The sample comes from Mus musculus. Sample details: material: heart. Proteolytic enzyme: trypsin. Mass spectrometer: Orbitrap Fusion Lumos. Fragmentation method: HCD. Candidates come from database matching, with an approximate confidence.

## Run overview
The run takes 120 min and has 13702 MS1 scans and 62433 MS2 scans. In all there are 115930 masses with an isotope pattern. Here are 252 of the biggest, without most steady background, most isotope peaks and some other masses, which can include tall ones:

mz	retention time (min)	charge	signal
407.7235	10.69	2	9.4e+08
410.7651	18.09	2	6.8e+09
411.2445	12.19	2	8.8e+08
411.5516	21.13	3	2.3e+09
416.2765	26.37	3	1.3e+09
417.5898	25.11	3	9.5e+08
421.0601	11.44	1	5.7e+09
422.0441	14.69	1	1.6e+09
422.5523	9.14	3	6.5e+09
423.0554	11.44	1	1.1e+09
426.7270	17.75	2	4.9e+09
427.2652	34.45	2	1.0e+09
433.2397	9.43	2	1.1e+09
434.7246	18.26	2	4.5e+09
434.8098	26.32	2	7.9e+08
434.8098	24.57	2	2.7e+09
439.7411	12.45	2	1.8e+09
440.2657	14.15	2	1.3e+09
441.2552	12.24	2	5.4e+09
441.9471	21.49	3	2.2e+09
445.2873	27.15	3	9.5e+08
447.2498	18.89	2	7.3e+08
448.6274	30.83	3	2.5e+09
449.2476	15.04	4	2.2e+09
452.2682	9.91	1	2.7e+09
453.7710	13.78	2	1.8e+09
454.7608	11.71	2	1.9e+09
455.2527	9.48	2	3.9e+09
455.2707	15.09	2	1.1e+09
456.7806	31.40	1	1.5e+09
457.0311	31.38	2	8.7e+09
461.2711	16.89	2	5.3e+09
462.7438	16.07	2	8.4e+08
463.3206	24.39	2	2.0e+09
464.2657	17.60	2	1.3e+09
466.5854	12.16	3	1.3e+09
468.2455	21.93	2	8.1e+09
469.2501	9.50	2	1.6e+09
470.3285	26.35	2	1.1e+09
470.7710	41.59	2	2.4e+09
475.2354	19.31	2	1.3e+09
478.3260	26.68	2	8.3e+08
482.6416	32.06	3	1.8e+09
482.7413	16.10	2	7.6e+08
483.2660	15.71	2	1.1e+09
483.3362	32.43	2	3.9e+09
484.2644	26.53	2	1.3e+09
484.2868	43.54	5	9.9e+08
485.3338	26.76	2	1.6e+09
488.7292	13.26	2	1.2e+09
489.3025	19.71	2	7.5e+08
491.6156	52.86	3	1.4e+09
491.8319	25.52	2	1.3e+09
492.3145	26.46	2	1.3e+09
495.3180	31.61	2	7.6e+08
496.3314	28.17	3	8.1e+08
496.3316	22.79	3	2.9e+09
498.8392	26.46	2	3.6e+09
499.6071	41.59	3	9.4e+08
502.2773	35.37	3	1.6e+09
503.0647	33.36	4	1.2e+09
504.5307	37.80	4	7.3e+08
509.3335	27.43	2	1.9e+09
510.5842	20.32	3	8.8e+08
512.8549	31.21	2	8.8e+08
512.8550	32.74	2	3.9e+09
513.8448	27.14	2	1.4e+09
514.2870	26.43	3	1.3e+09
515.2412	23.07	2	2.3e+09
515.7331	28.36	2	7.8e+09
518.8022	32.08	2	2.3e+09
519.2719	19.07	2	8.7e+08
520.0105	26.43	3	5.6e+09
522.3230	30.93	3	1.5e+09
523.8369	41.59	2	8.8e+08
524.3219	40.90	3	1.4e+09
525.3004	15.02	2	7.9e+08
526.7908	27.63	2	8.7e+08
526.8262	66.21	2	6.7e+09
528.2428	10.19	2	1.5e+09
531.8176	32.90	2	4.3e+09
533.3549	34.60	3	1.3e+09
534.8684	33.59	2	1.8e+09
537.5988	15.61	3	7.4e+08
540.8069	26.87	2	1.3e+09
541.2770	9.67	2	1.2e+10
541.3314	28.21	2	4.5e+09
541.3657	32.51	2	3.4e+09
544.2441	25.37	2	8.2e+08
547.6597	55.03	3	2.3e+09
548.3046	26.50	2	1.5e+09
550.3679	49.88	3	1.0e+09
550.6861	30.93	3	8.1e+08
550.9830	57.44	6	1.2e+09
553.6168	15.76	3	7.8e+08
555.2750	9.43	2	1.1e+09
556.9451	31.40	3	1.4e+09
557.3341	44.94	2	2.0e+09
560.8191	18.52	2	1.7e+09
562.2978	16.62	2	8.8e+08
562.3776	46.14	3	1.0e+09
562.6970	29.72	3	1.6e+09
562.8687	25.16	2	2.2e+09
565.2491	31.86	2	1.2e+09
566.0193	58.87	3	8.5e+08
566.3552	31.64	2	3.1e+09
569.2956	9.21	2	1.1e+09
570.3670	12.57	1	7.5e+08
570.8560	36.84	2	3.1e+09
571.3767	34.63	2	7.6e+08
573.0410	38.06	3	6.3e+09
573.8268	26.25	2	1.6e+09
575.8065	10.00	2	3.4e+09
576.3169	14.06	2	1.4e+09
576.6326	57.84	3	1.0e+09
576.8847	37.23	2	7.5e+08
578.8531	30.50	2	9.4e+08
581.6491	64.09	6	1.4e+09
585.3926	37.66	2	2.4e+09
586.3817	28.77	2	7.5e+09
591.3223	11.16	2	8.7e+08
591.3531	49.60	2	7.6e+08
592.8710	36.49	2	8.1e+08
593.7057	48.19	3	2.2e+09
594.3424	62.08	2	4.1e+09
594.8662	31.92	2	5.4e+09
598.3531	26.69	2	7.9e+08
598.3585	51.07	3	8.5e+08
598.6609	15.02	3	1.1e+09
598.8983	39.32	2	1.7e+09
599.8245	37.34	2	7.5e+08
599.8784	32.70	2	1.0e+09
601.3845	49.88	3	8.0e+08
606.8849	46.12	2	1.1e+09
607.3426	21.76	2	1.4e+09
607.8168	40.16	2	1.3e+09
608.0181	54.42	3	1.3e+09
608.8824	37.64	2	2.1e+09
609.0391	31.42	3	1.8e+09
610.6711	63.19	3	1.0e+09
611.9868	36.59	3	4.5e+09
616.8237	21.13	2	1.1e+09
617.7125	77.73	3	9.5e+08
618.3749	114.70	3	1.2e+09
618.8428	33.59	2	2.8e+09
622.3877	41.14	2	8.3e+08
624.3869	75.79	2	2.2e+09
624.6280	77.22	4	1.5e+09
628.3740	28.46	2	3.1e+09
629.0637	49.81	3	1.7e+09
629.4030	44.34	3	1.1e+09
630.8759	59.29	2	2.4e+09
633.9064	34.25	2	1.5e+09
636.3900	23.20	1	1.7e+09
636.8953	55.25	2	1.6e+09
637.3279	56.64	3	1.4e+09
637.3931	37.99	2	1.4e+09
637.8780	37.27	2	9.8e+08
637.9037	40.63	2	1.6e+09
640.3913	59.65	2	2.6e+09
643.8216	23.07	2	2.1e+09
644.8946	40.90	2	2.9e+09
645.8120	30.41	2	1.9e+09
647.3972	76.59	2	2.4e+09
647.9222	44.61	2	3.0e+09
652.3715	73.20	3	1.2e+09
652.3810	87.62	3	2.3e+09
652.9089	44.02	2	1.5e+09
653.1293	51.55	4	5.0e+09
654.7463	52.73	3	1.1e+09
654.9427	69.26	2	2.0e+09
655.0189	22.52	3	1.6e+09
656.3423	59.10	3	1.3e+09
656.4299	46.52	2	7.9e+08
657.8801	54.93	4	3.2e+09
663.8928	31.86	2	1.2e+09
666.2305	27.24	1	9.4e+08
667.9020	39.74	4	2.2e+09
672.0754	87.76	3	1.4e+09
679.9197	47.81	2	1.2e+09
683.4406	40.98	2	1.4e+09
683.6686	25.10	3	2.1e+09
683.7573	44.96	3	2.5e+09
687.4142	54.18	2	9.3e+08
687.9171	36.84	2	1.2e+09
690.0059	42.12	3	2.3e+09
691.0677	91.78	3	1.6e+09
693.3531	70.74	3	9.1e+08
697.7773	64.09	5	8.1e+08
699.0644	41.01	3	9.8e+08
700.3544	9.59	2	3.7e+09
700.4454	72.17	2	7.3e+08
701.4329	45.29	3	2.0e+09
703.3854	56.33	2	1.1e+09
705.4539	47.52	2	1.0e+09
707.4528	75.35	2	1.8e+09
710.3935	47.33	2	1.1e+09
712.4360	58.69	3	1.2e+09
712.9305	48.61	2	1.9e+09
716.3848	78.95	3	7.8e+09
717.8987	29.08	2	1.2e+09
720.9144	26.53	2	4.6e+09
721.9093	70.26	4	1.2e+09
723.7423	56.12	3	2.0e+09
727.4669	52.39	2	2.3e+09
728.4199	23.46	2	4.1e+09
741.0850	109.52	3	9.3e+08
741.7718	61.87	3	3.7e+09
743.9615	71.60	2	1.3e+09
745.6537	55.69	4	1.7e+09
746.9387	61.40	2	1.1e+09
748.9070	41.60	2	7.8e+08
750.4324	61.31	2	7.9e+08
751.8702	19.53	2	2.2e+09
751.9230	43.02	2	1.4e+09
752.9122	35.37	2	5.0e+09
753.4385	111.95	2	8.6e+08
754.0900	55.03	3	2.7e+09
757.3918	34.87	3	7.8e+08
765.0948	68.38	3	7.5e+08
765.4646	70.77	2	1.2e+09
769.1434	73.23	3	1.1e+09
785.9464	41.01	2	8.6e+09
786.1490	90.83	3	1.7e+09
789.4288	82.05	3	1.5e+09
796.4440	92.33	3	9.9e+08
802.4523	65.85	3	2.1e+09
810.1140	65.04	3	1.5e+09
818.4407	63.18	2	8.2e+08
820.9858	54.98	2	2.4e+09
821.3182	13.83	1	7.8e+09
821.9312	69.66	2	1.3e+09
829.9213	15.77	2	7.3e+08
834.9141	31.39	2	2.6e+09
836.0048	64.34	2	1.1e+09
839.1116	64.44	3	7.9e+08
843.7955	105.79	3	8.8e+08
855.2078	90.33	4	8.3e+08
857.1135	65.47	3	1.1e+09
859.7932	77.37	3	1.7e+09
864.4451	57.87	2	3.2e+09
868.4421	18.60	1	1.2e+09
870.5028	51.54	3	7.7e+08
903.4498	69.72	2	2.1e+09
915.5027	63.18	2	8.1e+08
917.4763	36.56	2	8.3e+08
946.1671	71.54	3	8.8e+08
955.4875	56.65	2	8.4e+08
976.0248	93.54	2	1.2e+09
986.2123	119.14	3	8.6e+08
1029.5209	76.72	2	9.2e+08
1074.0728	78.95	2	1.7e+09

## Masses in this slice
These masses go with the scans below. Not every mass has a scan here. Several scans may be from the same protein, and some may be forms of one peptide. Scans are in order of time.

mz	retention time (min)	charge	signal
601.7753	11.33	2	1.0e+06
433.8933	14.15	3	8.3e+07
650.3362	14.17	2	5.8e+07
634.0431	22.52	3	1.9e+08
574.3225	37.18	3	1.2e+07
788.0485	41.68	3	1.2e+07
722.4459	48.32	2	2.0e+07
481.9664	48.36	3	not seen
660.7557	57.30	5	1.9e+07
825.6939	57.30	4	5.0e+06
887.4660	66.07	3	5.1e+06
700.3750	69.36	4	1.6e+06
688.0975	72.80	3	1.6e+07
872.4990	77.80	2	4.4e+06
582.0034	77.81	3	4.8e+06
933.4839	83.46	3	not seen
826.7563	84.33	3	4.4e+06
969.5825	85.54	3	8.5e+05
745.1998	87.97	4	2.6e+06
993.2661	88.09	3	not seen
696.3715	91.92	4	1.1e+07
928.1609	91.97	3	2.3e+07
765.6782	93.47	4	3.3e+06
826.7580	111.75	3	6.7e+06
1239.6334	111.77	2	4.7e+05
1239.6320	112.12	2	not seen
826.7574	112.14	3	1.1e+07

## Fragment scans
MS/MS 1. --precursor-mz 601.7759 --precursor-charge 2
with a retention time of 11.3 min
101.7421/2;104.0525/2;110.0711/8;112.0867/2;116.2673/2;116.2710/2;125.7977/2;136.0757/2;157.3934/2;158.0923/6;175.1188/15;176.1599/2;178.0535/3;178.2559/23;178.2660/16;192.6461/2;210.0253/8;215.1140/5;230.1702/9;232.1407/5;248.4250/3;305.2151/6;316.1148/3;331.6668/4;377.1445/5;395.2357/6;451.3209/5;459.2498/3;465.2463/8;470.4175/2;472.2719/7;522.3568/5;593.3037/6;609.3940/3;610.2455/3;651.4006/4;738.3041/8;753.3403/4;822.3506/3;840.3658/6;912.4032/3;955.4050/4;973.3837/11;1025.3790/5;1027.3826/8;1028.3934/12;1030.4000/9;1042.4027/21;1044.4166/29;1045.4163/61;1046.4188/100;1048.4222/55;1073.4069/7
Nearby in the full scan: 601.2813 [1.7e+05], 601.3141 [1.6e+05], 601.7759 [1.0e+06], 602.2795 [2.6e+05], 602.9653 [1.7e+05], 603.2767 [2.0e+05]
Putative peptide: [TMTpro]-C[Carbamidomethyl]QC[Carbamidomethyl]SMGR (prob. 90%)
Assignments: 175.1188: y1; 738.3041: y6; 465.2463: b1; 593.3037: b2; 840.3658: b4; 305.2151: cleaved tag; 158.0923: y1-NH3; 232.1407: y2; 215.1140: y2-NH3; 753.3403: b3; 610.2455: y5; 822.3506: b4-H2O; 104.0525: M immonium; 112.0867: R-NH3 immonium

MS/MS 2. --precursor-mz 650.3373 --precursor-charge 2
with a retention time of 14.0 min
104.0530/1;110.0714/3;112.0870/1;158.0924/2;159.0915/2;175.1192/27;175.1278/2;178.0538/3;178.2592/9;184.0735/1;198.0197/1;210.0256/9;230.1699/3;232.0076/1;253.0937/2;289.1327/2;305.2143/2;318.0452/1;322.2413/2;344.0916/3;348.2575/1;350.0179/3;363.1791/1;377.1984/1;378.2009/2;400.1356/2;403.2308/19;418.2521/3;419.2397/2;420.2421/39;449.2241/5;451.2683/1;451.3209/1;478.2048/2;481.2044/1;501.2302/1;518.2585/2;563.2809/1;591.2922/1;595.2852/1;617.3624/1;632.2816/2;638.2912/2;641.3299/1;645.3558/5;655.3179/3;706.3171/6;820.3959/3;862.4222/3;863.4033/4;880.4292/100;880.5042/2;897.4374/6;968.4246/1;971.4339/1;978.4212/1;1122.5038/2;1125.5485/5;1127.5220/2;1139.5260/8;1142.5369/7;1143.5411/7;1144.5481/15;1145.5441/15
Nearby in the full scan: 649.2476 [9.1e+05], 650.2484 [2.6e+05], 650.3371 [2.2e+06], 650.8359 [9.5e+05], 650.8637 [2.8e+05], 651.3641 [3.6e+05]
Putative peptide: [TMTpro]-DPQHDLDR (prob. 98%)
Assignments: 880.4292: y7; 420.2421: b1; 175.1192: y1; 403.2308: y3; 897.4374: b5; 706.3171: internal PQHDLD; 449.2241: b5++; 645.3558: b3; 1125.5485: b7; 863.4033: y7-NH3; 862.4222: y7-H2O; 655.3179: y5; 110.0714: H immonium; 305.2143: cleaved tag; 518.2585: y4; 478.2048: internal PQHD; 158.0924: y1-NH3; 638.2912: y5-NH3; 253.0937: internal HD; 112.0870: R-NH3 immonium; 481.2044: internal HDLD; 563.2809: b7++; 363.1791: internal PQH; 591.2922: internal PQHDL; 617.3624: a3; 641.3299: p-H2O++; 501.2302: y4-NH3

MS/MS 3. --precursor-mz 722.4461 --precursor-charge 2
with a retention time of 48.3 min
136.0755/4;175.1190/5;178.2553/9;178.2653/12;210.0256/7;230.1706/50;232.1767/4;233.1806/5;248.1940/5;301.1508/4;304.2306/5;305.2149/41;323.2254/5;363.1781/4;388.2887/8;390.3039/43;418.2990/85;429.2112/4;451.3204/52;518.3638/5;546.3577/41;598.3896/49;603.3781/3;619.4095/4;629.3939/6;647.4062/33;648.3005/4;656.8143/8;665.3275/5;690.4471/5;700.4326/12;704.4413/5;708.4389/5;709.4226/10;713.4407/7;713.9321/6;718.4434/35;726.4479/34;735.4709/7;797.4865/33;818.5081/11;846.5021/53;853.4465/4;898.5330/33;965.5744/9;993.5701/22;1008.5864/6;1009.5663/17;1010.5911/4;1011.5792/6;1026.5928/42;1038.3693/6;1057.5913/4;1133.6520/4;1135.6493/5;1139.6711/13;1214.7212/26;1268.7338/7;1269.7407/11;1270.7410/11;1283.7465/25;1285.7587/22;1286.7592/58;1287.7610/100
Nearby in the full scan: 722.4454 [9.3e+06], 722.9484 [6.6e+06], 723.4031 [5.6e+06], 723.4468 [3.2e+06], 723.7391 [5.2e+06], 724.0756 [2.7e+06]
Putative peptide: [TMTpro]-IQTAQFK[TMTpro] (prob. 99%)
Assignments: 418.2990: b1; 846.5021: b5; 451.3204: y1; 598.3896: y2; 390.3039: a1; 1026.5928: y6; 305.2149: cleaved tag; 546.3577: b2; 718.4434: b4; 726.4479: y3; 647.4062: b3; 797.4865: y4; 898.5330: y5; 993.5701: b6; 1009.5663: y6-NH3; 700.4326: b4-H2O; 818.5081: a5; 709.4226: y3-NH3; 965.5744: a6; 713.4407: p-H2O++; 629.3939: b3-H2O; 1008.5864: y6-H2O; 713.9321: p-NH3++; 690.4471: a4; 518.3638: a2; 708.4389: y3-H2O; 429.2112: internal QTAQ; 301.1508: internal QTA; 619.4095: a3

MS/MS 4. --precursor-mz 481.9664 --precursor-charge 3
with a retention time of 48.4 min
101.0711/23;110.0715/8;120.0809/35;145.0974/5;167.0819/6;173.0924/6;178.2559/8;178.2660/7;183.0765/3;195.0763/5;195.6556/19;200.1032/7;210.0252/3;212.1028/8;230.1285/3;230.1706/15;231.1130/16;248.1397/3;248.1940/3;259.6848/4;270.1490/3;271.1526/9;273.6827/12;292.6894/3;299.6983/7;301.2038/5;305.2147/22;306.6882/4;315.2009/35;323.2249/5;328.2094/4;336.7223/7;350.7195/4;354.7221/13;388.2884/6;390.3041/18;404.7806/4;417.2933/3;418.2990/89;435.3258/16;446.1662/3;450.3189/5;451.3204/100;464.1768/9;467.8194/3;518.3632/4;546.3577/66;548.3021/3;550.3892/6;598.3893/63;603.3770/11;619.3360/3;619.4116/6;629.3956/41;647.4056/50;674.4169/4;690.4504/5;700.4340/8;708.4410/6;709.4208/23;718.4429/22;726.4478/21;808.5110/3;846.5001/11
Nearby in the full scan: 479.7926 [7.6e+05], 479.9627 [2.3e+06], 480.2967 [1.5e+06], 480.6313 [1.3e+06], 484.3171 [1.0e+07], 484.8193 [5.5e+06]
The same neutral mass as scan 3, in a different charge state and at about the same time. Recurring here: scan 3's b1, b2, b3, b4, b5, y1, y2 and y3.
Putative peptide: [TMTpro]-IQTAQFK[TMTpro] (prob. 99%)
Assignments: 451.3204: y1; 418.2990: b1; 546.3577: b2; 598.3893: y2; 647.4056: b3; 629.3956: b3-H2O; 120.0809: F immonium; 709.4208: y3-NH3; 101.0711: Q immonium; 305.2147: cleaved tag; 718.4429: b4; 726.4478: y3; 390.3041: a1; 846.5001: b5; 700.4340: b4-H2O; 200.1032: internal AQ; 299.6983: y2++; 708.4410: y3-H2O; 619.4116: a3; 173.0924: internal TA; 145.0974: internal TA-CO; 690.4504: a4; 518.3632: a2

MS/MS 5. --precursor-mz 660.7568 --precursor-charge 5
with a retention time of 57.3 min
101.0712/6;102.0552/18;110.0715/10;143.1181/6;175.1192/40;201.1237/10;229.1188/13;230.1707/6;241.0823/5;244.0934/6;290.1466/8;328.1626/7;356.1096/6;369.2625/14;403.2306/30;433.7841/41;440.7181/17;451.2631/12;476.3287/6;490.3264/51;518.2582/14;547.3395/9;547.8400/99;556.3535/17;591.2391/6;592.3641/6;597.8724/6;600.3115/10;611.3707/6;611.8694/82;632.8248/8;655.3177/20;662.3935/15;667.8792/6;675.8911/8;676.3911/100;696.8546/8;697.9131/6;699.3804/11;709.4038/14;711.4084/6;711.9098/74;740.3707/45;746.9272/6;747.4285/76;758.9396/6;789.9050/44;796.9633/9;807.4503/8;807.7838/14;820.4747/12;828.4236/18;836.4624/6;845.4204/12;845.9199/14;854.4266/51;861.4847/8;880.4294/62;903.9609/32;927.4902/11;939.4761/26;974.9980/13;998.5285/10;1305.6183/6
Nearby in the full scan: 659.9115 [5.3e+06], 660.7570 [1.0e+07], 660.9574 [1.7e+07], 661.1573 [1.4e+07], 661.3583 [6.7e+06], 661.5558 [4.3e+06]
Against scan 2, this peptide measures about 2000.09 Da heavier. Shared peaks include scan 2's y1, y3, y4, y5 and y7.
Putative peptide: [TMTpro]-K[TMTpro]EIDQEAAVEVSQLRDPQHDLDR (prob. 99%)
Assignments: 676.3911: b6++; 547.8400: b4++; 611.8694: b5++; 747.4285: b8++; 711.9098: b7++; 880.4294: y7; 854.4266: y14++; 490.3264: b3++; 740.3707: y12++; 789.9050: y13++; 433.7841: b2++; 175.1192: y1; 903.9609: y15++; 403.2306: y3; 939.4761: y16++; 655.3177: y5; 102.0552: E immonium; 440.7181: y7++; 845.9199: y14-NH3++; 518.2582: y4; 807.7838: b16+++ 13C; 369.2625: b1++; 974.9980: y17++; 229.1188: internal ID; 845.4204: y14-H2O++; 201.1237: internal ID-CO; 110.0715: H immonium; 796.9633: b9++; 807.4503: b16+++; 632.8248: y10++; 290.1466: y2; 861.4847: b10++; 696.8546: y11++; 328.1626: y5++; 244.0934: internal DQ; 667.8792: b6-NH3++; 101.0712: Q immonium

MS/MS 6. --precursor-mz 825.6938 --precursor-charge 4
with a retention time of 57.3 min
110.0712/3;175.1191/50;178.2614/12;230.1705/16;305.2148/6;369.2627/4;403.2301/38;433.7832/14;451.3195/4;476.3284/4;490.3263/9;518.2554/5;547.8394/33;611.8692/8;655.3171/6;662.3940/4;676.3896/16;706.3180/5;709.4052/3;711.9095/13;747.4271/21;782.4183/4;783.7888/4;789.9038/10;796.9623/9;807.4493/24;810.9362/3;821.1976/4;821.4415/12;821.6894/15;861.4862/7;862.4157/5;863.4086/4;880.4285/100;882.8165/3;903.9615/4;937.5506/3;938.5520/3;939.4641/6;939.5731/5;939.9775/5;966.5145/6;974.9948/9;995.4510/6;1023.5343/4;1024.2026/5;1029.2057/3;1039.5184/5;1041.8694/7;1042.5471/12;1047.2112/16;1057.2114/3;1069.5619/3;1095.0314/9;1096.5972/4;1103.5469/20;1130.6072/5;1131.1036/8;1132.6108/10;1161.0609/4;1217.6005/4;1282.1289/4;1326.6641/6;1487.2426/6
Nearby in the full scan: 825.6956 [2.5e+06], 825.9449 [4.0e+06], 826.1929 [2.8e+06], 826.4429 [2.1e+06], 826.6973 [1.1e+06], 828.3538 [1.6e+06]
Same neutral mass as scan 5, at another charge and at about the same time. Shared peaks include that scan's y1, y3, y4, y5, y7, y13++, y15++ and y17++.
Putative peptide: [TMTpro]-K[TMTpro]EIDQEAAVEVSQLRDPQHDLDR (prob. 99%)
Assignments: 880.4285: y7; 175.1191: y1; 403.2301: y3; 547.8394: b4++; 807.4493: b16+++; 747.4271: b8++; 1103.5469: y19++; 676.3896: b6++; 821.6894: p-NH3++++ 13C; 433.7832: b2++; 711.9095: b7++; 1042.5471: b22+++; 821.4415: p-NH3++++; 789.9038: y13++; 490.3263: b3++; 796.9623: b9++; 974.9948: y17++; 1095.0314: y19-NH3++; 611.8692: b5++; 861.4862: b10++; 966.5145: b20+++; 655.3171: y5; 305.2148: cleaved tag; 995.4510: y8; 518.2554: y4; 706.3180: internal PQHDLD; 1039.5184: y18++; 862.4157: y7-H2O; 1161.0609: y20++; 1217.6005: y21++; 821.1976: p-H2O++++; 863.4086: y7-NH3; 1282.1289: y22++; 369.2627: b1++; 903.9615: y15++; 110.0712: H immonium

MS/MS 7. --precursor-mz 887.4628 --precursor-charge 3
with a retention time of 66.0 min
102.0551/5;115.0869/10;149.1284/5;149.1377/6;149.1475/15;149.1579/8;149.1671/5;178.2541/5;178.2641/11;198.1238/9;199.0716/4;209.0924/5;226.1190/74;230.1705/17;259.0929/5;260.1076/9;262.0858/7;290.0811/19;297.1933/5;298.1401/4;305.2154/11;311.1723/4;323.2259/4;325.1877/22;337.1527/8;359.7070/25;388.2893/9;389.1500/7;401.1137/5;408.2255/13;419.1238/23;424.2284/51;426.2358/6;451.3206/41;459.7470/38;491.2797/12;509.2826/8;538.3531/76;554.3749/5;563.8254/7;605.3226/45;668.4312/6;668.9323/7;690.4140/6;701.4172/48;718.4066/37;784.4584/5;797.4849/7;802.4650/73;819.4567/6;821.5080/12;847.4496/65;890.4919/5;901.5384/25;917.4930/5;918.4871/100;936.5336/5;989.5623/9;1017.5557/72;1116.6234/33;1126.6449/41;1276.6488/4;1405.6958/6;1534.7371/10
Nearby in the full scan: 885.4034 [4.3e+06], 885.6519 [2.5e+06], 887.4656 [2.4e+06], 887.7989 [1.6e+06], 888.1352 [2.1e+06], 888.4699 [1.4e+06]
Putative peptide: [TMTpro]-GENLEAVVC[Carbamidomethyl]EEPQVTYSK[TMTpro] (prob. 99%)
Assignments: 918.4871: b6; 538.3531: y2; 226.1190: internal PQ; 802.4650: y4; 1017.5557: b7; 847.4496: b5; 701.4172: y3; 605.3226: b3; 451.3206: y1; 1126.6449: y7; 718.4066: b4; 1116.6234: b8; 901.5384: y5; 419.1238: internal C[Carbamidomethyl]EE; 325.1877: internal PQV; 290.0811: internal C[Carbamidomethyl]E; 491.2797: b2; 305.2154: cleaved tag; 1534.7371: b11; 989.5623: a7; 260.1076: internal VC[Carbamidomethyl]; 198.1238: internal PQ-CO; 563.8254: y7++; 389.1500: internal VC[Carbamidomethyl]E; 262.0858: internal C[Carbamidomethyl]E-CO; 1405.6958: b10; 426.2358: internal PQVT; 819.4567: a5; 690.4140: a4; 259.0929: internal EE; 890.4919: a6; 784.4584: y4-H2O; 102.0551: E immonium; 401.1137: internal C[Carbamidomethyl]EE-H2O; 1276.6488: b9

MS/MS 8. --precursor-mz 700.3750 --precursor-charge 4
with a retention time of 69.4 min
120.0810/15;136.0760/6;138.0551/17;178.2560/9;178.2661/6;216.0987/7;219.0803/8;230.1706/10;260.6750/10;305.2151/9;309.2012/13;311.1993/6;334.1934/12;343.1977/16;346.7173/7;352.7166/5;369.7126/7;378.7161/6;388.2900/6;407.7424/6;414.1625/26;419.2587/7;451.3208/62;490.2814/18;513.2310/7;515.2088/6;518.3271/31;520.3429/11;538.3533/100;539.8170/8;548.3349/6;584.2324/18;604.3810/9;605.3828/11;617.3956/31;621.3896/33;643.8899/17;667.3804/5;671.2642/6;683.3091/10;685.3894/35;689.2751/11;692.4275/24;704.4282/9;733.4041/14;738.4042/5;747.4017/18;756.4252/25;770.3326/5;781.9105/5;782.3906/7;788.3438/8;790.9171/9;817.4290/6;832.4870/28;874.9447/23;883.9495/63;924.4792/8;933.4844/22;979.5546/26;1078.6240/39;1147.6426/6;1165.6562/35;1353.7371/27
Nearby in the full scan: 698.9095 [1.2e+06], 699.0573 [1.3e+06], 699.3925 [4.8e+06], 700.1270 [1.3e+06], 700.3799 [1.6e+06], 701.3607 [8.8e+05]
Putative peptide: [TMTpro]-NVVSQFVSSM[Oxidation]SASADVLAM[Oxidation]SK[TMTpro] (prob. 90%)
Assignments: 538.3533: y2; 451.3208: y1; 1078.6240: b7; 685.3894: y3; 1165.6562: b8; 621.3896: y3-CH4SO; 617.3956: b3; 518.3271: b2; 832.4870: b5; 979.5546: b6; 756.4252: y4; 692.4275: y4-CH4SO; 343.1977: y3++; 120.0810: F immonium; 334.1934: y3-H2O++; 520.3429: y2-H2O; 260.6750: y2-H2O++; 305.2151: cleaved tag; 704.4282: b4; 219.0803: internal AM[Oxidation]; 346.7173: y4-CH4SO++; 216.0987: internal SQ; 419.2587: b1; 369.7126: y4-H2O++; 311.1993: y3-CH4SO++; 378.7161: y4++; 1147.6426: b8-H2O; 667.3804: y3-H2O

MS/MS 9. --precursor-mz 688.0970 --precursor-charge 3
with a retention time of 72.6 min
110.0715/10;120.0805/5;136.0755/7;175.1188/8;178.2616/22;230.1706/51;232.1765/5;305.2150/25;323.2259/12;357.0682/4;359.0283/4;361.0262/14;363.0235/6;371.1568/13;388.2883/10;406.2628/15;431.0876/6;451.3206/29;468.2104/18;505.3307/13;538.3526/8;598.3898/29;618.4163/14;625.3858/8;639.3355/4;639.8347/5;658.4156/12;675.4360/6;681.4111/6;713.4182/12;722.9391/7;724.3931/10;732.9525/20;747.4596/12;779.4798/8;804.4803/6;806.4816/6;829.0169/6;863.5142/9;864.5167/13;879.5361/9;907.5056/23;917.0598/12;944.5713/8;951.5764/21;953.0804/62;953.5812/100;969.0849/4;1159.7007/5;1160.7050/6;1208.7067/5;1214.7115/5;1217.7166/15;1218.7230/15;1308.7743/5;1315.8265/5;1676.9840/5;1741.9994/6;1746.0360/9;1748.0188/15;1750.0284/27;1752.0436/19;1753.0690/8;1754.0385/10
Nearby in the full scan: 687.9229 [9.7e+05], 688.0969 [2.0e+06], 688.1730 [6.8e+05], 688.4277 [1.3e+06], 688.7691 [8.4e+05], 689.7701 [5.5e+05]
Putative peptide: [TMTpro]-TVIEGLK[TMTpro]DFK[TMTpro] (prob. 99%)
Assignments: 451.3206: y1; 598.3898: y2; 305.2150: cleaved tag; 732.9525: b8++; 406.2628: b1; 618.4163: b3; 505.3307: b2; 713.4182: y3; 658.4156: y6++; 747.4596: b4; 779.4798: y8++; 722.9391: y7++; 675.4360: b7++; 806.4816: b9++; 829.0169: y9++; 804.4803: b5; 120.0805: F immonium; 1315.8265: y6

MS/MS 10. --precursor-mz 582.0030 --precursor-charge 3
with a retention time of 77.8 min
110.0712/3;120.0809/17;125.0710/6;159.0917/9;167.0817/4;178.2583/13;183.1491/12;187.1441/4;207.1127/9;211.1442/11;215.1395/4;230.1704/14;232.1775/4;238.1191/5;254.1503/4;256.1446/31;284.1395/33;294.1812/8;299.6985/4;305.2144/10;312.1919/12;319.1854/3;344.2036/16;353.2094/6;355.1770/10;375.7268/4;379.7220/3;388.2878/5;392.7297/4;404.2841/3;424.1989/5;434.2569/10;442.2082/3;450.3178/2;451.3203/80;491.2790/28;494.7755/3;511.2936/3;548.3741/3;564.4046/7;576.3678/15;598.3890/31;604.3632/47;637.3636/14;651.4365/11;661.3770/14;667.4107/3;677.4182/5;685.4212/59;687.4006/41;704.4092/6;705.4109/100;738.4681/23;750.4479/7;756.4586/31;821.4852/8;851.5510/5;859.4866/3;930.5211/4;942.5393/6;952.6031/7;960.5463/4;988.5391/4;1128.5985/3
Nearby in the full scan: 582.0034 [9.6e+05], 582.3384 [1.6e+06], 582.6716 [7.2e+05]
Putative peptide: [TMTpro]-EGITPWASFK[TMTpro] (prob. 99%)
Assignments: 705.4109: b4; 451.3203: y1; 685.4212: y3; 604.3632: b3; 687.4006: b4-H2O; 284.1395: internal PW; 256.1446: internal PW-CO; 598.3890: y2; 756.4586: y4; 491.2790: b2; 120.0809: F immonium; 576.3678: a3; 312.1919: internal ITP; 355.1770: internal PWA; 434.2569: b1; 305.2144: cleaved tag; 159.0917: W immonium; 294.1812: internal ITP-H2O; 942.5393: y5; 677.4182: a4; 187.1441: internal IT-CO; 215.1395: internal IT; 988.5391: b6; 960.5463: a6; 299.6985: y2++; 667.4107: y3-H2O; 511.2936: y6-H2O++; 442.2082: internal PWAS; 1128.5985: b8-H2O

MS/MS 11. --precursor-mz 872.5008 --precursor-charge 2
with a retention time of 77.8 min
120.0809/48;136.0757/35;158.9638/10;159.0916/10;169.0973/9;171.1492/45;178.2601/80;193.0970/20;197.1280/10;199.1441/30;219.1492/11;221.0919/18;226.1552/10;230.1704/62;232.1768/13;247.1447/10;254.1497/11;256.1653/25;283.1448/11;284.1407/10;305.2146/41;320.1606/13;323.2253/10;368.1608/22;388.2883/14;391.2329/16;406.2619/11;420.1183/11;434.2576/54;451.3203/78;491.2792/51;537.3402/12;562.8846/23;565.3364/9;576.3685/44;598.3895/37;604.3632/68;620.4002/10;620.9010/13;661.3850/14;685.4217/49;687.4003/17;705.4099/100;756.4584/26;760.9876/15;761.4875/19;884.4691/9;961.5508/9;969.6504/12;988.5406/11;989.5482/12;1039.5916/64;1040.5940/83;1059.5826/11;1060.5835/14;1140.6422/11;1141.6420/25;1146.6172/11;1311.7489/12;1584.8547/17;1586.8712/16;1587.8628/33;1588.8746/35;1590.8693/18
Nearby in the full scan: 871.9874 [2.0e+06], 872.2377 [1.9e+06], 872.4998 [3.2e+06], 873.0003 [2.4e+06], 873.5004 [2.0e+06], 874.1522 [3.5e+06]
The same neutral mass as scan 10, at another charge and at about the same time. The peaks in common include scan 10's b2, b3, b4, b6, y1, y2, y3 and y4.
Putative peptide: [TMTpro]-EGITPWASFK[TMTpro] (prob. 99%)
Assignments: 705.4099: b4; 451.3203: y1; 604.3632: b3; 1039.5916: y6; 434.2576: b1; 491.2792: b2; 685.4217: y3; 120.0809: F immonium; 576.3685: a3; 305.2146: cleaved tag; 598.3895: y2; 756.4584: y4; 687.4003: b4-H2O; 1060.5835: b7 13C; 989.5482: b6 13C; 1140.6422: y7; 988.5406: b6; 1059.5826: b7; 406.2619: a1; 1146.6172: b8; 159.0916: W immonium; 284.1407: internal PW

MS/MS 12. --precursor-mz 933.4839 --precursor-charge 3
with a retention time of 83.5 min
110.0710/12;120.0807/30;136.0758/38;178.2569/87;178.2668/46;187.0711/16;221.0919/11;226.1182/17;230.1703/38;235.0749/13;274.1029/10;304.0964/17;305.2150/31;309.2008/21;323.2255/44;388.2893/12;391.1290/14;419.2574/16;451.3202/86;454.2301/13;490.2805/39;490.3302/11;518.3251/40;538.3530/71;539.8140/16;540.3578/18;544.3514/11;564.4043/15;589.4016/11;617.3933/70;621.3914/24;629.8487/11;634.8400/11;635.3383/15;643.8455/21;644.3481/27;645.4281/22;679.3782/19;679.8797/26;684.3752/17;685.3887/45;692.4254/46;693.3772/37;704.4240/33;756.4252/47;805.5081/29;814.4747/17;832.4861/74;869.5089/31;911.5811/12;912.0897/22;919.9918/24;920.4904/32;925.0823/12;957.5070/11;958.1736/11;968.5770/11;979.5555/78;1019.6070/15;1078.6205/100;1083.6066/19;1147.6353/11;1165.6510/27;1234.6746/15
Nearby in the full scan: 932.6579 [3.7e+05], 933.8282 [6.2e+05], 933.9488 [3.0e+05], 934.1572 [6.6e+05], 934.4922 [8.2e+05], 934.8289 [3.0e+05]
Same neutral mass as scan 8, in a different charge state, but 14 min later. The peaks in common include scan 8's b5, b6, b7, b8, y1, y2, y3 and y4.
Putative peptide: [TMTpro]-NVVSQFVSSM[Oxidation]SASADVLAM[Oxidation]SK[TMTpro] (prob. 90%)
Assignments: 1078.6205: b7; 451.3202: y1; 979.5555: b6; 832.4861: b5; 538.3530: y2; 617.3933: b3; 756.4252: y4; 692.4254: y4-CH4SO; 685.3887: y3; 518.3251: b2; 704.4240: b4; 305.2150: cleaved tag; 869.5089: y5; 120.0807: F immonium; 805.5081: y5-CH4SO; 1165.6510: b8; 621.3914: y3-CH4SO; 1083.6066: y7; 814.4747: b5-H2O; 419.2574: b1; 187.0711: internal AD; 1019.6070: y7-CH4SO; 1234.6746: b9-H2O; 235.0749: internal SM[Oxidation]; 1147.6353: b8-H2O; 490.3302: a2; 589.4016: a3; 968.5770: y6; 274.1029: internal SAD

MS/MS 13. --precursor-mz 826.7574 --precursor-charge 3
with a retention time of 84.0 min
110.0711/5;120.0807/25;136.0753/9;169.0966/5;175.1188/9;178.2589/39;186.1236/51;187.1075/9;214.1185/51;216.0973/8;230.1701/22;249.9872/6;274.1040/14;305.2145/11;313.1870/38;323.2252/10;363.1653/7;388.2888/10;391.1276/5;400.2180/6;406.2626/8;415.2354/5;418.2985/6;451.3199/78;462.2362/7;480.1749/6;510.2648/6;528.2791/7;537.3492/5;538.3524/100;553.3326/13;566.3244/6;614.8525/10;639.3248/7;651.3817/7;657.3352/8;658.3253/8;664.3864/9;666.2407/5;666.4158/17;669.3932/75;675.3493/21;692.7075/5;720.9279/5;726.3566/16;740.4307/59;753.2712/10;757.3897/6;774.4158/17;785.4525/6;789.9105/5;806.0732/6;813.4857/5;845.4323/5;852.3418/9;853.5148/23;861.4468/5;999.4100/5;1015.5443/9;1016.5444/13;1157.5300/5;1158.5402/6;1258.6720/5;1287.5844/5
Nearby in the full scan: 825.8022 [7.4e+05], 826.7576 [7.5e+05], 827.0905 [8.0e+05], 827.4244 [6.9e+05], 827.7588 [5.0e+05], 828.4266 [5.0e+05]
Putative peptide: NVVSQFVSSM[Oxidation]SASADVLAMSK[TMTpro] (prob. 99%)
Assignments: 538.3524: y2; 451.3199: y1; 669.3932: y3; 740.4307: y4; 214.1185: b2; 186.1236: a2; 313.1870: b3; 120.0807: F immonium; 853.5148: y5; 675.3493: b6; 774.4158: b7; 274.1040: internal SAD; 305.2145: cleaved tag; 187.1075: internal VS; 657.3352: b6-H2O; 216.0973: internal SQ; 658.3253: b6-NH3; 528.2791: b5; 363.1653: internal SQF; 462.2362: internal VSQF; 651.3817: y3-H2O; 400.2180: b4; 757.3897: b7-NH3; 510.2648: b5-H2O; 169.0966: internal VS-H2O; 415.2354: internal VLAM; 861.4468: b8

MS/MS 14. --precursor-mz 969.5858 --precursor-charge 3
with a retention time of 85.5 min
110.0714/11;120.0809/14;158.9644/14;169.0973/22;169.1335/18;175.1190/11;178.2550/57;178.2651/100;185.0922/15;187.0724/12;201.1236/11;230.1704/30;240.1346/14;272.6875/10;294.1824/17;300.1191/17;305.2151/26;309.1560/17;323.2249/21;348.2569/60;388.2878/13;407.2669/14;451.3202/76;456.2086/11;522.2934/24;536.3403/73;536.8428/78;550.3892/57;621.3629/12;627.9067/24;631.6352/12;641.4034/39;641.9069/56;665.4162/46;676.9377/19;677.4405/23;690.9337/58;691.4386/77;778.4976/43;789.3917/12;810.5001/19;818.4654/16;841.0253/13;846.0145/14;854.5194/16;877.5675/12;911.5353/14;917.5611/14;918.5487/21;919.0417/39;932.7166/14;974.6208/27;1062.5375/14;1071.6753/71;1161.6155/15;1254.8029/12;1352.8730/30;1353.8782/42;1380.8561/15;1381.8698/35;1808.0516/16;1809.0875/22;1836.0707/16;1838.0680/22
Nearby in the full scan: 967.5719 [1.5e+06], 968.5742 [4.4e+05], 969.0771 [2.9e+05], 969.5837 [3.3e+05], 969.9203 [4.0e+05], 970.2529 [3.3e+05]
Putative peptide: [TMTpro]-GALRPLLQGAVPAASEPPVLDVK[TMTpro] (prob. 90%)
Assignments: 536.8428: y7++ 13C; 691.4386: b11++ 13C; 451.3202: y1; 536.3403: y7++; 1071.6753: y7; 690.9337: b11++; 550.3892: y2; 641.9069: b10++ 13C; 665.4162: y3; 778.4976: y4; 1353.8782: a11 13C; 641.4034: b10++; 1352.8730: a11; 974.6208: y6; 305.2151: cleaved tag; 522.2934: internal PPVLD; 810.5001: b14++; 294.1824: internal PPV; 1836.0707: b16; 1380.8561: b11; 407.2669: internal PPVL; 240.1346: internal PAA; 877.5675: y5; 621.3629: internal PPVLDV; 456.2086: internal PAASE

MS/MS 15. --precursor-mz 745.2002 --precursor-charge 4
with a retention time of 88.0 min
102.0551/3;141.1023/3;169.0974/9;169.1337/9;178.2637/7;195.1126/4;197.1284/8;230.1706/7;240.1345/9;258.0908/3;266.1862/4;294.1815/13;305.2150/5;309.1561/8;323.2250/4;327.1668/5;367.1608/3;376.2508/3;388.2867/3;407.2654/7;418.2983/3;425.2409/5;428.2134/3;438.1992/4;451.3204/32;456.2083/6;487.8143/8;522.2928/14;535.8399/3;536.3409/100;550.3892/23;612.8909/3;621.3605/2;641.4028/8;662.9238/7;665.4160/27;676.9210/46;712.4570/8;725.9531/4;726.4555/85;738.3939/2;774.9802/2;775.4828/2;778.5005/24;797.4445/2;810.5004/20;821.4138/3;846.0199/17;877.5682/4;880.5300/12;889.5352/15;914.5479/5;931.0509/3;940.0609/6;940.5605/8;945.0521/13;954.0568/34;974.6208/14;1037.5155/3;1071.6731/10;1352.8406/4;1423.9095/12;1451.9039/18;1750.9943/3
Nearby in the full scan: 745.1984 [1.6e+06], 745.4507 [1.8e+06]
Relative to scan 14, the neutral mass is about 71.04 Da heavier. The peaks in common include that scan's y1, y2, y3, y4, y5, y6, y7 and y7++. Moved by the same mass, divided by the ion's charge: that scan's b10++ to 676.9210 (b11++ here), b11 to 1451.9039 (b12 here), b11++ to 726.4555 (b12++ here), b14++ to 846.0199 (b15++ here).
Putative peptide: [TMTpro]-AGALRPLLQGAVPAASEPPVLDVK[TMTpro] (prob. 99%)
Assignments: 536.3409: y7++; 726.4555: b12++; 676.9210: b11++; 954.0568: b17++; 451.3204: y1; 665.4160: y3; 778.5005: y4; 550.3892: y2; 810.5004: b14++; 1451.9039: b12; 846.0199: b15++; 889.5352: b16++; 974.6208: y6; 522.2928: internal PPVLD; 294.1815: internal PPV; 945.0521: b17-H2O++; 1423.9095: a12; 880.5300: b16-H2O++; 1071.6731: y7; 169.1337: internal VP-CO; 240.1345: internal PAA; 169.0974: internal PA; 487.8143: y6++; 197.1284: internal VP; 641.4028: b10++; 407.2654: internal PPVL; 456.2083: internal PAASE; 305.2150: cleaved tag; 425.2409: internal PVLD; 327.1668: internal PAAS; 877.5682: y5; 1352.8406: b11; 195.1126: internal PP; 102.0551: E immonium; 376.2508: b1; 141.1023: internal PA-CO; 612.8909: b9++; 775.4828: b13++ 13C; 774.9802: b13++; 621.3605: internal PPVLDV

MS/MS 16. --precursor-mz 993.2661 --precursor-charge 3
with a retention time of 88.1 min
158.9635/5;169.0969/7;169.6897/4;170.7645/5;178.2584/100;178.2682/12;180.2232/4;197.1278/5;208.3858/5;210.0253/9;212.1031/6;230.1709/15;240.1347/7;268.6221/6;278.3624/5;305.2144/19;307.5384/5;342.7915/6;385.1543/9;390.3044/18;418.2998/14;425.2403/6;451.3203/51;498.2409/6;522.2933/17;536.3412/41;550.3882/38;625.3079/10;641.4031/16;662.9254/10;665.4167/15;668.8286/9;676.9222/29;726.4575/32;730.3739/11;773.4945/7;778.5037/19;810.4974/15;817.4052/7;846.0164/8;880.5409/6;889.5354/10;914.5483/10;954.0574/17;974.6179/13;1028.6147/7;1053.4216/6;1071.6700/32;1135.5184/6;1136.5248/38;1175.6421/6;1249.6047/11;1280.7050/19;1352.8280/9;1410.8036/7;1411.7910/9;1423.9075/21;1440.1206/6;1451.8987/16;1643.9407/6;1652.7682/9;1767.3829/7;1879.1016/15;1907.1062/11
The same neutral mass as scan 15, at another charge and at about the same time. Recurring here: scan 15's b17++, y1, y2, y3, y4, y6, y7 and y7++.
Putative peptide: [TMTpro]-AGALRPLLQGAVPAASEPPVLDVK[TMTpro] (prob. 99%)
Assignments: 451.3203: y1; 536.3412: y7++; 550.3882: y2; 1071.6700: y7; 726.4575: b12++; 676.9222: b11++; 1423.9075: a12; 778.5037: y4; 305.2144: cleaved tag; 954.0574: b17++; 522.2933: internal PPVLD; 641.4031: b10++; 1451.8987: b12; 810.4974: b14++; 665.4167: y3; 1879.1016: a17; 974.6179: y6; 1907.1062: b17; 889.5354: b16++; 1352.8280: b11; 846.0164: b15++; 169.0969: internal PA; 773.4945: b5; 240.1347: internal PAA; 425.2403: internal PVLD; 880.5409: b16-H2O++; 197.1278: internal VP

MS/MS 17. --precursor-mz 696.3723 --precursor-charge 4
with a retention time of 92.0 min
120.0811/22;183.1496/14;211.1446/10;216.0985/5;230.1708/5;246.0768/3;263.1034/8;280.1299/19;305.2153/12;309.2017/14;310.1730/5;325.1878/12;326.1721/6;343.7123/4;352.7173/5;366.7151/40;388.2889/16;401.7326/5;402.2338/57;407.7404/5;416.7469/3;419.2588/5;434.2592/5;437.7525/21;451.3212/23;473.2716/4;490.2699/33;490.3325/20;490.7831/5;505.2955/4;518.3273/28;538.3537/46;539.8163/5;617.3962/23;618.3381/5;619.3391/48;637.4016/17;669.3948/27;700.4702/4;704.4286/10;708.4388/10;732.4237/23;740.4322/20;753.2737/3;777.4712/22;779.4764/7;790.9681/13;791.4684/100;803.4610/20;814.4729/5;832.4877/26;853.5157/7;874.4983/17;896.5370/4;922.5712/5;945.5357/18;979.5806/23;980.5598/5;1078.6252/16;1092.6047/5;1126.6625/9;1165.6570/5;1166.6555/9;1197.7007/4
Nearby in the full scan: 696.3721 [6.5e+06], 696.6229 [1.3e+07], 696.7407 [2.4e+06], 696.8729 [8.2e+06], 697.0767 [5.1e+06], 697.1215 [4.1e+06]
Against scan 12, the neutral mass is about 15.97 Da lighter. Recurring here: that scan's b2, b3, b4, b5, b7, b8, y1 and y2.
Putative peptide: [TMTpro]-NVVSQFVSSM[Oxidation]SASADVLAMSK[TMTpro] (prob. 99%)
Assignments: 538.3537: y2; 518.3273: b2; 669.3948: y3; 832.4877: b5; 451.3212: y1; 617.3962: b3; 120.0811: F immonium; 490.3325: a2; 740.4322: y4; 1078.6252: b7; 305.2153: cleaved tag; 704.4286: b4; 853.5157: y5; 419.2588: b1; 1165.6570: b8; 814.4729: b5-H2O

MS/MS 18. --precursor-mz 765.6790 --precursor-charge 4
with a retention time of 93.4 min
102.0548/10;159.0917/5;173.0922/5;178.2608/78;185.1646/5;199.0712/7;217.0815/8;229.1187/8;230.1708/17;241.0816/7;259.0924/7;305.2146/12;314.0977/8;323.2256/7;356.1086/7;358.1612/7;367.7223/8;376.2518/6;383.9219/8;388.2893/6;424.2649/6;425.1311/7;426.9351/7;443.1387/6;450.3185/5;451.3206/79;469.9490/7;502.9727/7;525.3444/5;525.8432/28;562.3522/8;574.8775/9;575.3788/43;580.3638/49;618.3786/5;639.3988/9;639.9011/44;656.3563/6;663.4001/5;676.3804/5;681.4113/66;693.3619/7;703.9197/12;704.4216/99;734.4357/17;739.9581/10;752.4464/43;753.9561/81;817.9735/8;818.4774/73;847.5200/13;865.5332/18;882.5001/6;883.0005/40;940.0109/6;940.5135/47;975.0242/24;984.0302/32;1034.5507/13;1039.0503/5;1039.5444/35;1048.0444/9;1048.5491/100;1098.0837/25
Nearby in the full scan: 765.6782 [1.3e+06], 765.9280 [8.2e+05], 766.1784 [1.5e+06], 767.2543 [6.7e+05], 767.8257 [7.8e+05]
Putative peptide: [TMTpro]-ALEK[TMTpro]VEEVEEDSEVLATEK[TMTpro] (prob. 99%)
Assignments: 1048.5491: b13++; 704.4216: b7++; 753.9561: b8++; 451.3206: y1; 818.4774: b9++; 681.4113: y3; 580.3638: y2; 940.5135: b11++; 639.9011: b6++; 575.3788: b5++; 752.4464: y4; 883.0005: b10++; 1039.5444: b13-H2O++; 984.0302: b12++; 525.8432: b4++; 1098.0837: b14++; 975.0242: b12-H2O++; 865.5332: y5; 734.4357: y4-H2O; 847.5200: y5-H2O; 305.2146: cleaved tag; 102.0548: E immonium; 562.3522: y2-H2O; 229.1187: internal VE; 367.7223: y4-H2O++; 217.0815: internal SE; 259.0924: internal EE; 241.0816: internal EE-H2O; 199.0712: internal SE-H2O; 358.1612: internal VEE; 376.2518: b1; 424.2649: y5-H2O++; 173.0922: internal AT; 663.4001: y3-H2O; 618.3786: b3

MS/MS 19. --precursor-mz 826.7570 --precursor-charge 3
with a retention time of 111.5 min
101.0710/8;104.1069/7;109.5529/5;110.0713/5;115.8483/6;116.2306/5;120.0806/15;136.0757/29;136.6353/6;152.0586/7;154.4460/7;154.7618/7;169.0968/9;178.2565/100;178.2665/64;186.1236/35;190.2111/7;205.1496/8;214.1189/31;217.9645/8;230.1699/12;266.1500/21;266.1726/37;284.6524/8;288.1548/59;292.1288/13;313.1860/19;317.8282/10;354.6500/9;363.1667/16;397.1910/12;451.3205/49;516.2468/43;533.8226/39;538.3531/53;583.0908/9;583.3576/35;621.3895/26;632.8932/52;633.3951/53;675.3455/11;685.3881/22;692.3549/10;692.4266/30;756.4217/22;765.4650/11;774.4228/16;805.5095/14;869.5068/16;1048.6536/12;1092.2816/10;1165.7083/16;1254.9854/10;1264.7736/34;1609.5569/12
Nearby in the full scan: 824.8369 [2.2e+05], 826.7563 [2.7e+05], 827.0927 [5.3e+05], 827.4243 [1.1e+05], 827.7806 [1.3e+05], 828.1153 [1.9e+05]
The same precursor as scan 13, but 28 min later. A modification may sit on another residue here, which would move the fragments between the two sites. Recurring here: scan 13's b2, b3, b6, b7, y1 and y2.
Putative peptide: NVVSQFVSSMSASADVLAM[Oxidation]SK[TMTpro] (prob. 90%)
Assignments: 538.3531: y2; 451.3205: y1; 186.1236: a2; 214.1189: b2; 692.4266: y4-CH4SO; 621.3895: y3-CH4SO; 685.3881: y3; 756.4217: y4; 313.1860: b3; 774.4228: b7; 363.1667: internal SQF; 869.5068: y5; 120.0806: F immonium; 805.5095: y5-CH4SO; 675.3455: b6; 101.0710: Q immonium

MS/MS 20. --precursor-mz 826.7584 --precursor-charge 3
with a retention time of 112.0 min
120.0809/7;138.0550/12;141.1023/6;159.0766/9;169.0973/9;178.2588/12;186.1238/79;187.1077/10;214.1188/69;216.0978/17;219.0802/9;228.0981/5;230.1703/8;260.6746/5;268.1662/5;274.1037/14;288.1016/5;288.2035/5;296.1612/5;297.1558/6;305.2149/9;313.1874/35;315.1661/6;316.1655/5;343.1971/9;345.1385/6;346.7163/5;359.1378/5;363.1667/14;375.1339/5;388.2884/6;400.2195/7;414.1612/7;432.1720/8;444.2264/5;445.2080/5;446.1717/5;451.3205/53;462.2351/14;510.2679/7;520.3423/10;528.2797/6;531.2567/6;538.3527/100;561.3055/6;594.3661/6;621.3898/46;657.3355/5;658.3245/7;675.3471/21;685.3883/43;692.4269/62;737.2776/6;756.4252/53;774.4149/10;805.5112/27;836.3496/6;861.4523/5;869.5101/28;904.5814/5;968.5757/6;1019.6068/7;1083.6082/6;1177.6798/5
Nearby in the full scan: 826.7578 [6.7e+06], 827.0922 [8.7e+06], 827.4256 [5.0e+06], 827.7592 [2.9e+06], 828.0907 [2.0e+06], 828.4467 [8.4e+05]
The same precursor as scan 13, but 28 min later. A modification may sit on another residue here, which would move the fragments between the two sites. The peaks in common include that scan's b3, b4, b5, b6, b7, b8, y1 and y2.
Putative peptide: NVVSQFVSSMSASADVLAM[Oxidation]SK[TMTpro] (prob. 99%)
Assignments: 538.3527: y2; 186.1238: a2; 214.1188: b2; 692.4269: y4-CH4SO; 756.4252: y4; 451.3205: y1; 621.3898: y3-CH4SO; 685.3883: y3; 313.1874: b3; 869.5101: y5; 805.5112: y5-CH4SO; 675.3471: b6; 216.0978: internal SQ; 274.1037: internal SAD; 462.2351: internal VSQF; 363.1667: internal SQF; 774.4149: b7; 187.1077: internal VS; 520.3423: y2-H2O; 159.0766: internal SA; 305.2149: cleaved tag; 343.1971: y3++; 169.0973: internal VS-H2O; 219.0802: internal SM; 658.3245: b6-NH3; 120.0809: F immonium; 1019.6068: y7-CH4SO; 510.2679: b5-H2O; 400.2195: b4; 528.2797: b5; 1083.6082: y7; 315.1661: internal VSQ; 345.1385: internal ASAD; 968.5757: y6; 297.1558: internal VSQ-H2O; 657.3355: b6-H2O; 260.6746: y2-H2O++; 904.5814: y6-CH4SO; 296.1612: b3-NH3; 1177.6798: y9-CH4SO; 861.4523: b8

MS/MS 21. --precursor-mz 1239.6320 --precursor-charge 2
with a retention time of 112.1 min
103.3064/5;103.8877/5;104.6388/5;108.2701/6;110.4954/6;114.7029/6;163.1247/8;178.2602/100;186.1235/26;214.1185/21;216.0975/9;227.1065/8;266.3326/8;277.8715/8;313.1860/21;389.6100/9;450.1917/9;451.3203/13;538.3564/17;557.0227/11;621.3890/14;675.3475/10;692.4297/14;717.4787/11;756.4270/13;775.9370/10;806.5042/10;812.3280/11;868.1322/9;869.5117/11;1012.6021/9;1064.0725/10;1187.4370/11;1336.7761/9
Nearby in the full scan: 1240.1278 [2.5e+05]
The same neutral mass as scan 19, at another charge. Recurring here: that scan's b2, b3, b6, y1, y2, y4 and y5.
Putative peptide: NVVSQFVSSMSASADVLAM[Oxidation]SK[TMTpro] (prob. 90%)
Assignments: 186.1235: a2; 214.1185: b2; 313.1860: b3; 538.3564: y2; 692.4297: y4-CH4SO; 621.3890: y3-CH4SO; 756.4270: y4; 451.3203: y1; 869.5117: y5; 675.3475: b6

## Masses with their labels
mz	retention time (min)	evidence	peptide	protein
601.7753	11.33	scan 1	[TMTpro]-C[Carbamidomethyl]QC[Carbamidomethyl]SMGR	C8a
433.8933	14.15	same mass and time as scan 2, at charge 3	[TMTpro]-DPQHDLDR	Uqcrfs1
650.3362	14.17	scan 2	[TMTpro]-DPQHDLDR	Uqcrfs1
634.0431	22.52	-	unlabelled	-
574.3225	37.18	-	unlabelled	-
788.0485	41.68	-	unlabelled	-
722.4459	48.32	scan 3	[TMTpro]-IQTAQFK[TMTpro]	C8a
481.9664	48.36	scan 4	[TMTpro]-IQTAQFK[TMTpro]	C8a
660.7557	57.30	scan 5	[TMTpro]-K[TMTpro]EIDQEAAVEVSQLRDPQHDLDR	Uqcrfs1
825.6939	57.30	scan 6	[TMTpro]-K[TMTpro]EIDQEAAVEVSQLRDPQHDLDR	Uqcrfs1
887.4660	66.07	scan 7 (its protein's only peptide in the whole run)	[TMTpro]-GENLEAVVC[Carbamidomethyl]EEPQVTYSK[TMTpro]	Cd99l2 (rests on one peptide)
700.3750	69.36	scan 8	[TMTpro]-NVVSQFVSSM[Oxidation]SASADVLAM[Oxidation]SK[TMTpro]	Uqcrfs1
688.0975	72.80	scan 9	[TMTpro]-TVIEGLK[TMTpro]DFK[TMTpro]	C8a
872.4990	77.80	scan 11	[TMTpro]-EGITPWASFK[TMTpro]	Akap12
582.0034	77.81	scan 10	[TMTpro]-EGITPWASFK[TMTpro]	Akap12
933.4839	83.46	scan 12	[TMTpro]-NVVSQFVSSM[Oxidation]SASADVLAM[Oxidation]SK[TMTpro]	Uqcrfs1
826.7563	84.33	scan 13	NVVSQFVSSM[Oxidation]SASADVLAMSK[TMTpro]	Uqcrfs1
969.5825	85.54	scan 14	[TMTpro]-GALRPLLQGAVPAASEPPVLDVK[TMTpro]	Uqcrfs1
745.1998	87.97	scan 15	[TMTpro]-AGALRPLLQGAVPAASEPPVLDVK[TMTpro]	Uqcrfs1
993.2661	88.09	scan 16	[TMTpro]-AGALRPLLQGAVPAASEPPVLDVK[TMTpro]	Uqcrfs1
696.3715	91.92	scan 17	[TMTpro]-NVVSQFVSSM[Oxidation]SASADVLAMSK[TMTpro]	Uqcrfs1
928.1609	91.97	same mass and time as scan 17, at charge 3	[TMTpro]-NVVSQFVSSM[Oxidation]SASADVLAMSK[TMTpro]	Uqcrfs1
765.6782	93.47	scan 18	[TMTpro]-ALEK[TMTpro]VEEVEEDSEVLATEK[TMTpro]	Akap12
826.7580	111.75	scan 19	NVVSQFVSSMSASADVLAM[Oxidation]SK[TMTpro]	Uqcrfs1
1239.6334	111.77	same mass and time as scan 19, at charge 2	NVVSQFVSSMSASADVLAM[Oxidation]SK[TMTpro]	Uqcrfs1
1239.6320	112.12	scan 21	NVVSQFVSSMSASADVLAM[Oxidation]SK[TMTpro]	Uqcrfs1
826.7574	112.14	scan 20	NVVSQFVSSMSASADVLAM[Oxidation]SK[TMTpro]	Uqcrfs1

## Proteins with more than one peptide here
- Scans 1, 3, 4 and 9: 3 peptides of Complement component C8 alpha chain (C8a, Q8K182). These scans cover residues 296-302, 517-523 and 531-540 of its 587 residues.
- Scans 2, 5, 6, 8, 12, 13, 14, 15, 16, 17, 19, 20 and 21: 5 peptides of Cytochrome b-c1 complex subunit Rieske, mitochondrial (Uqcrfs1, Q9CR68). These scans cover residues 23-46, 131-151 and 182-204 of its 274 residues.
- Scans 10, 11 and 18: 2 peptides of A-kinase anchor protein 12 (Akap12, Q9WTQ5). These scans cover residues 591-600 and 1048-1066 of its 1684 residues.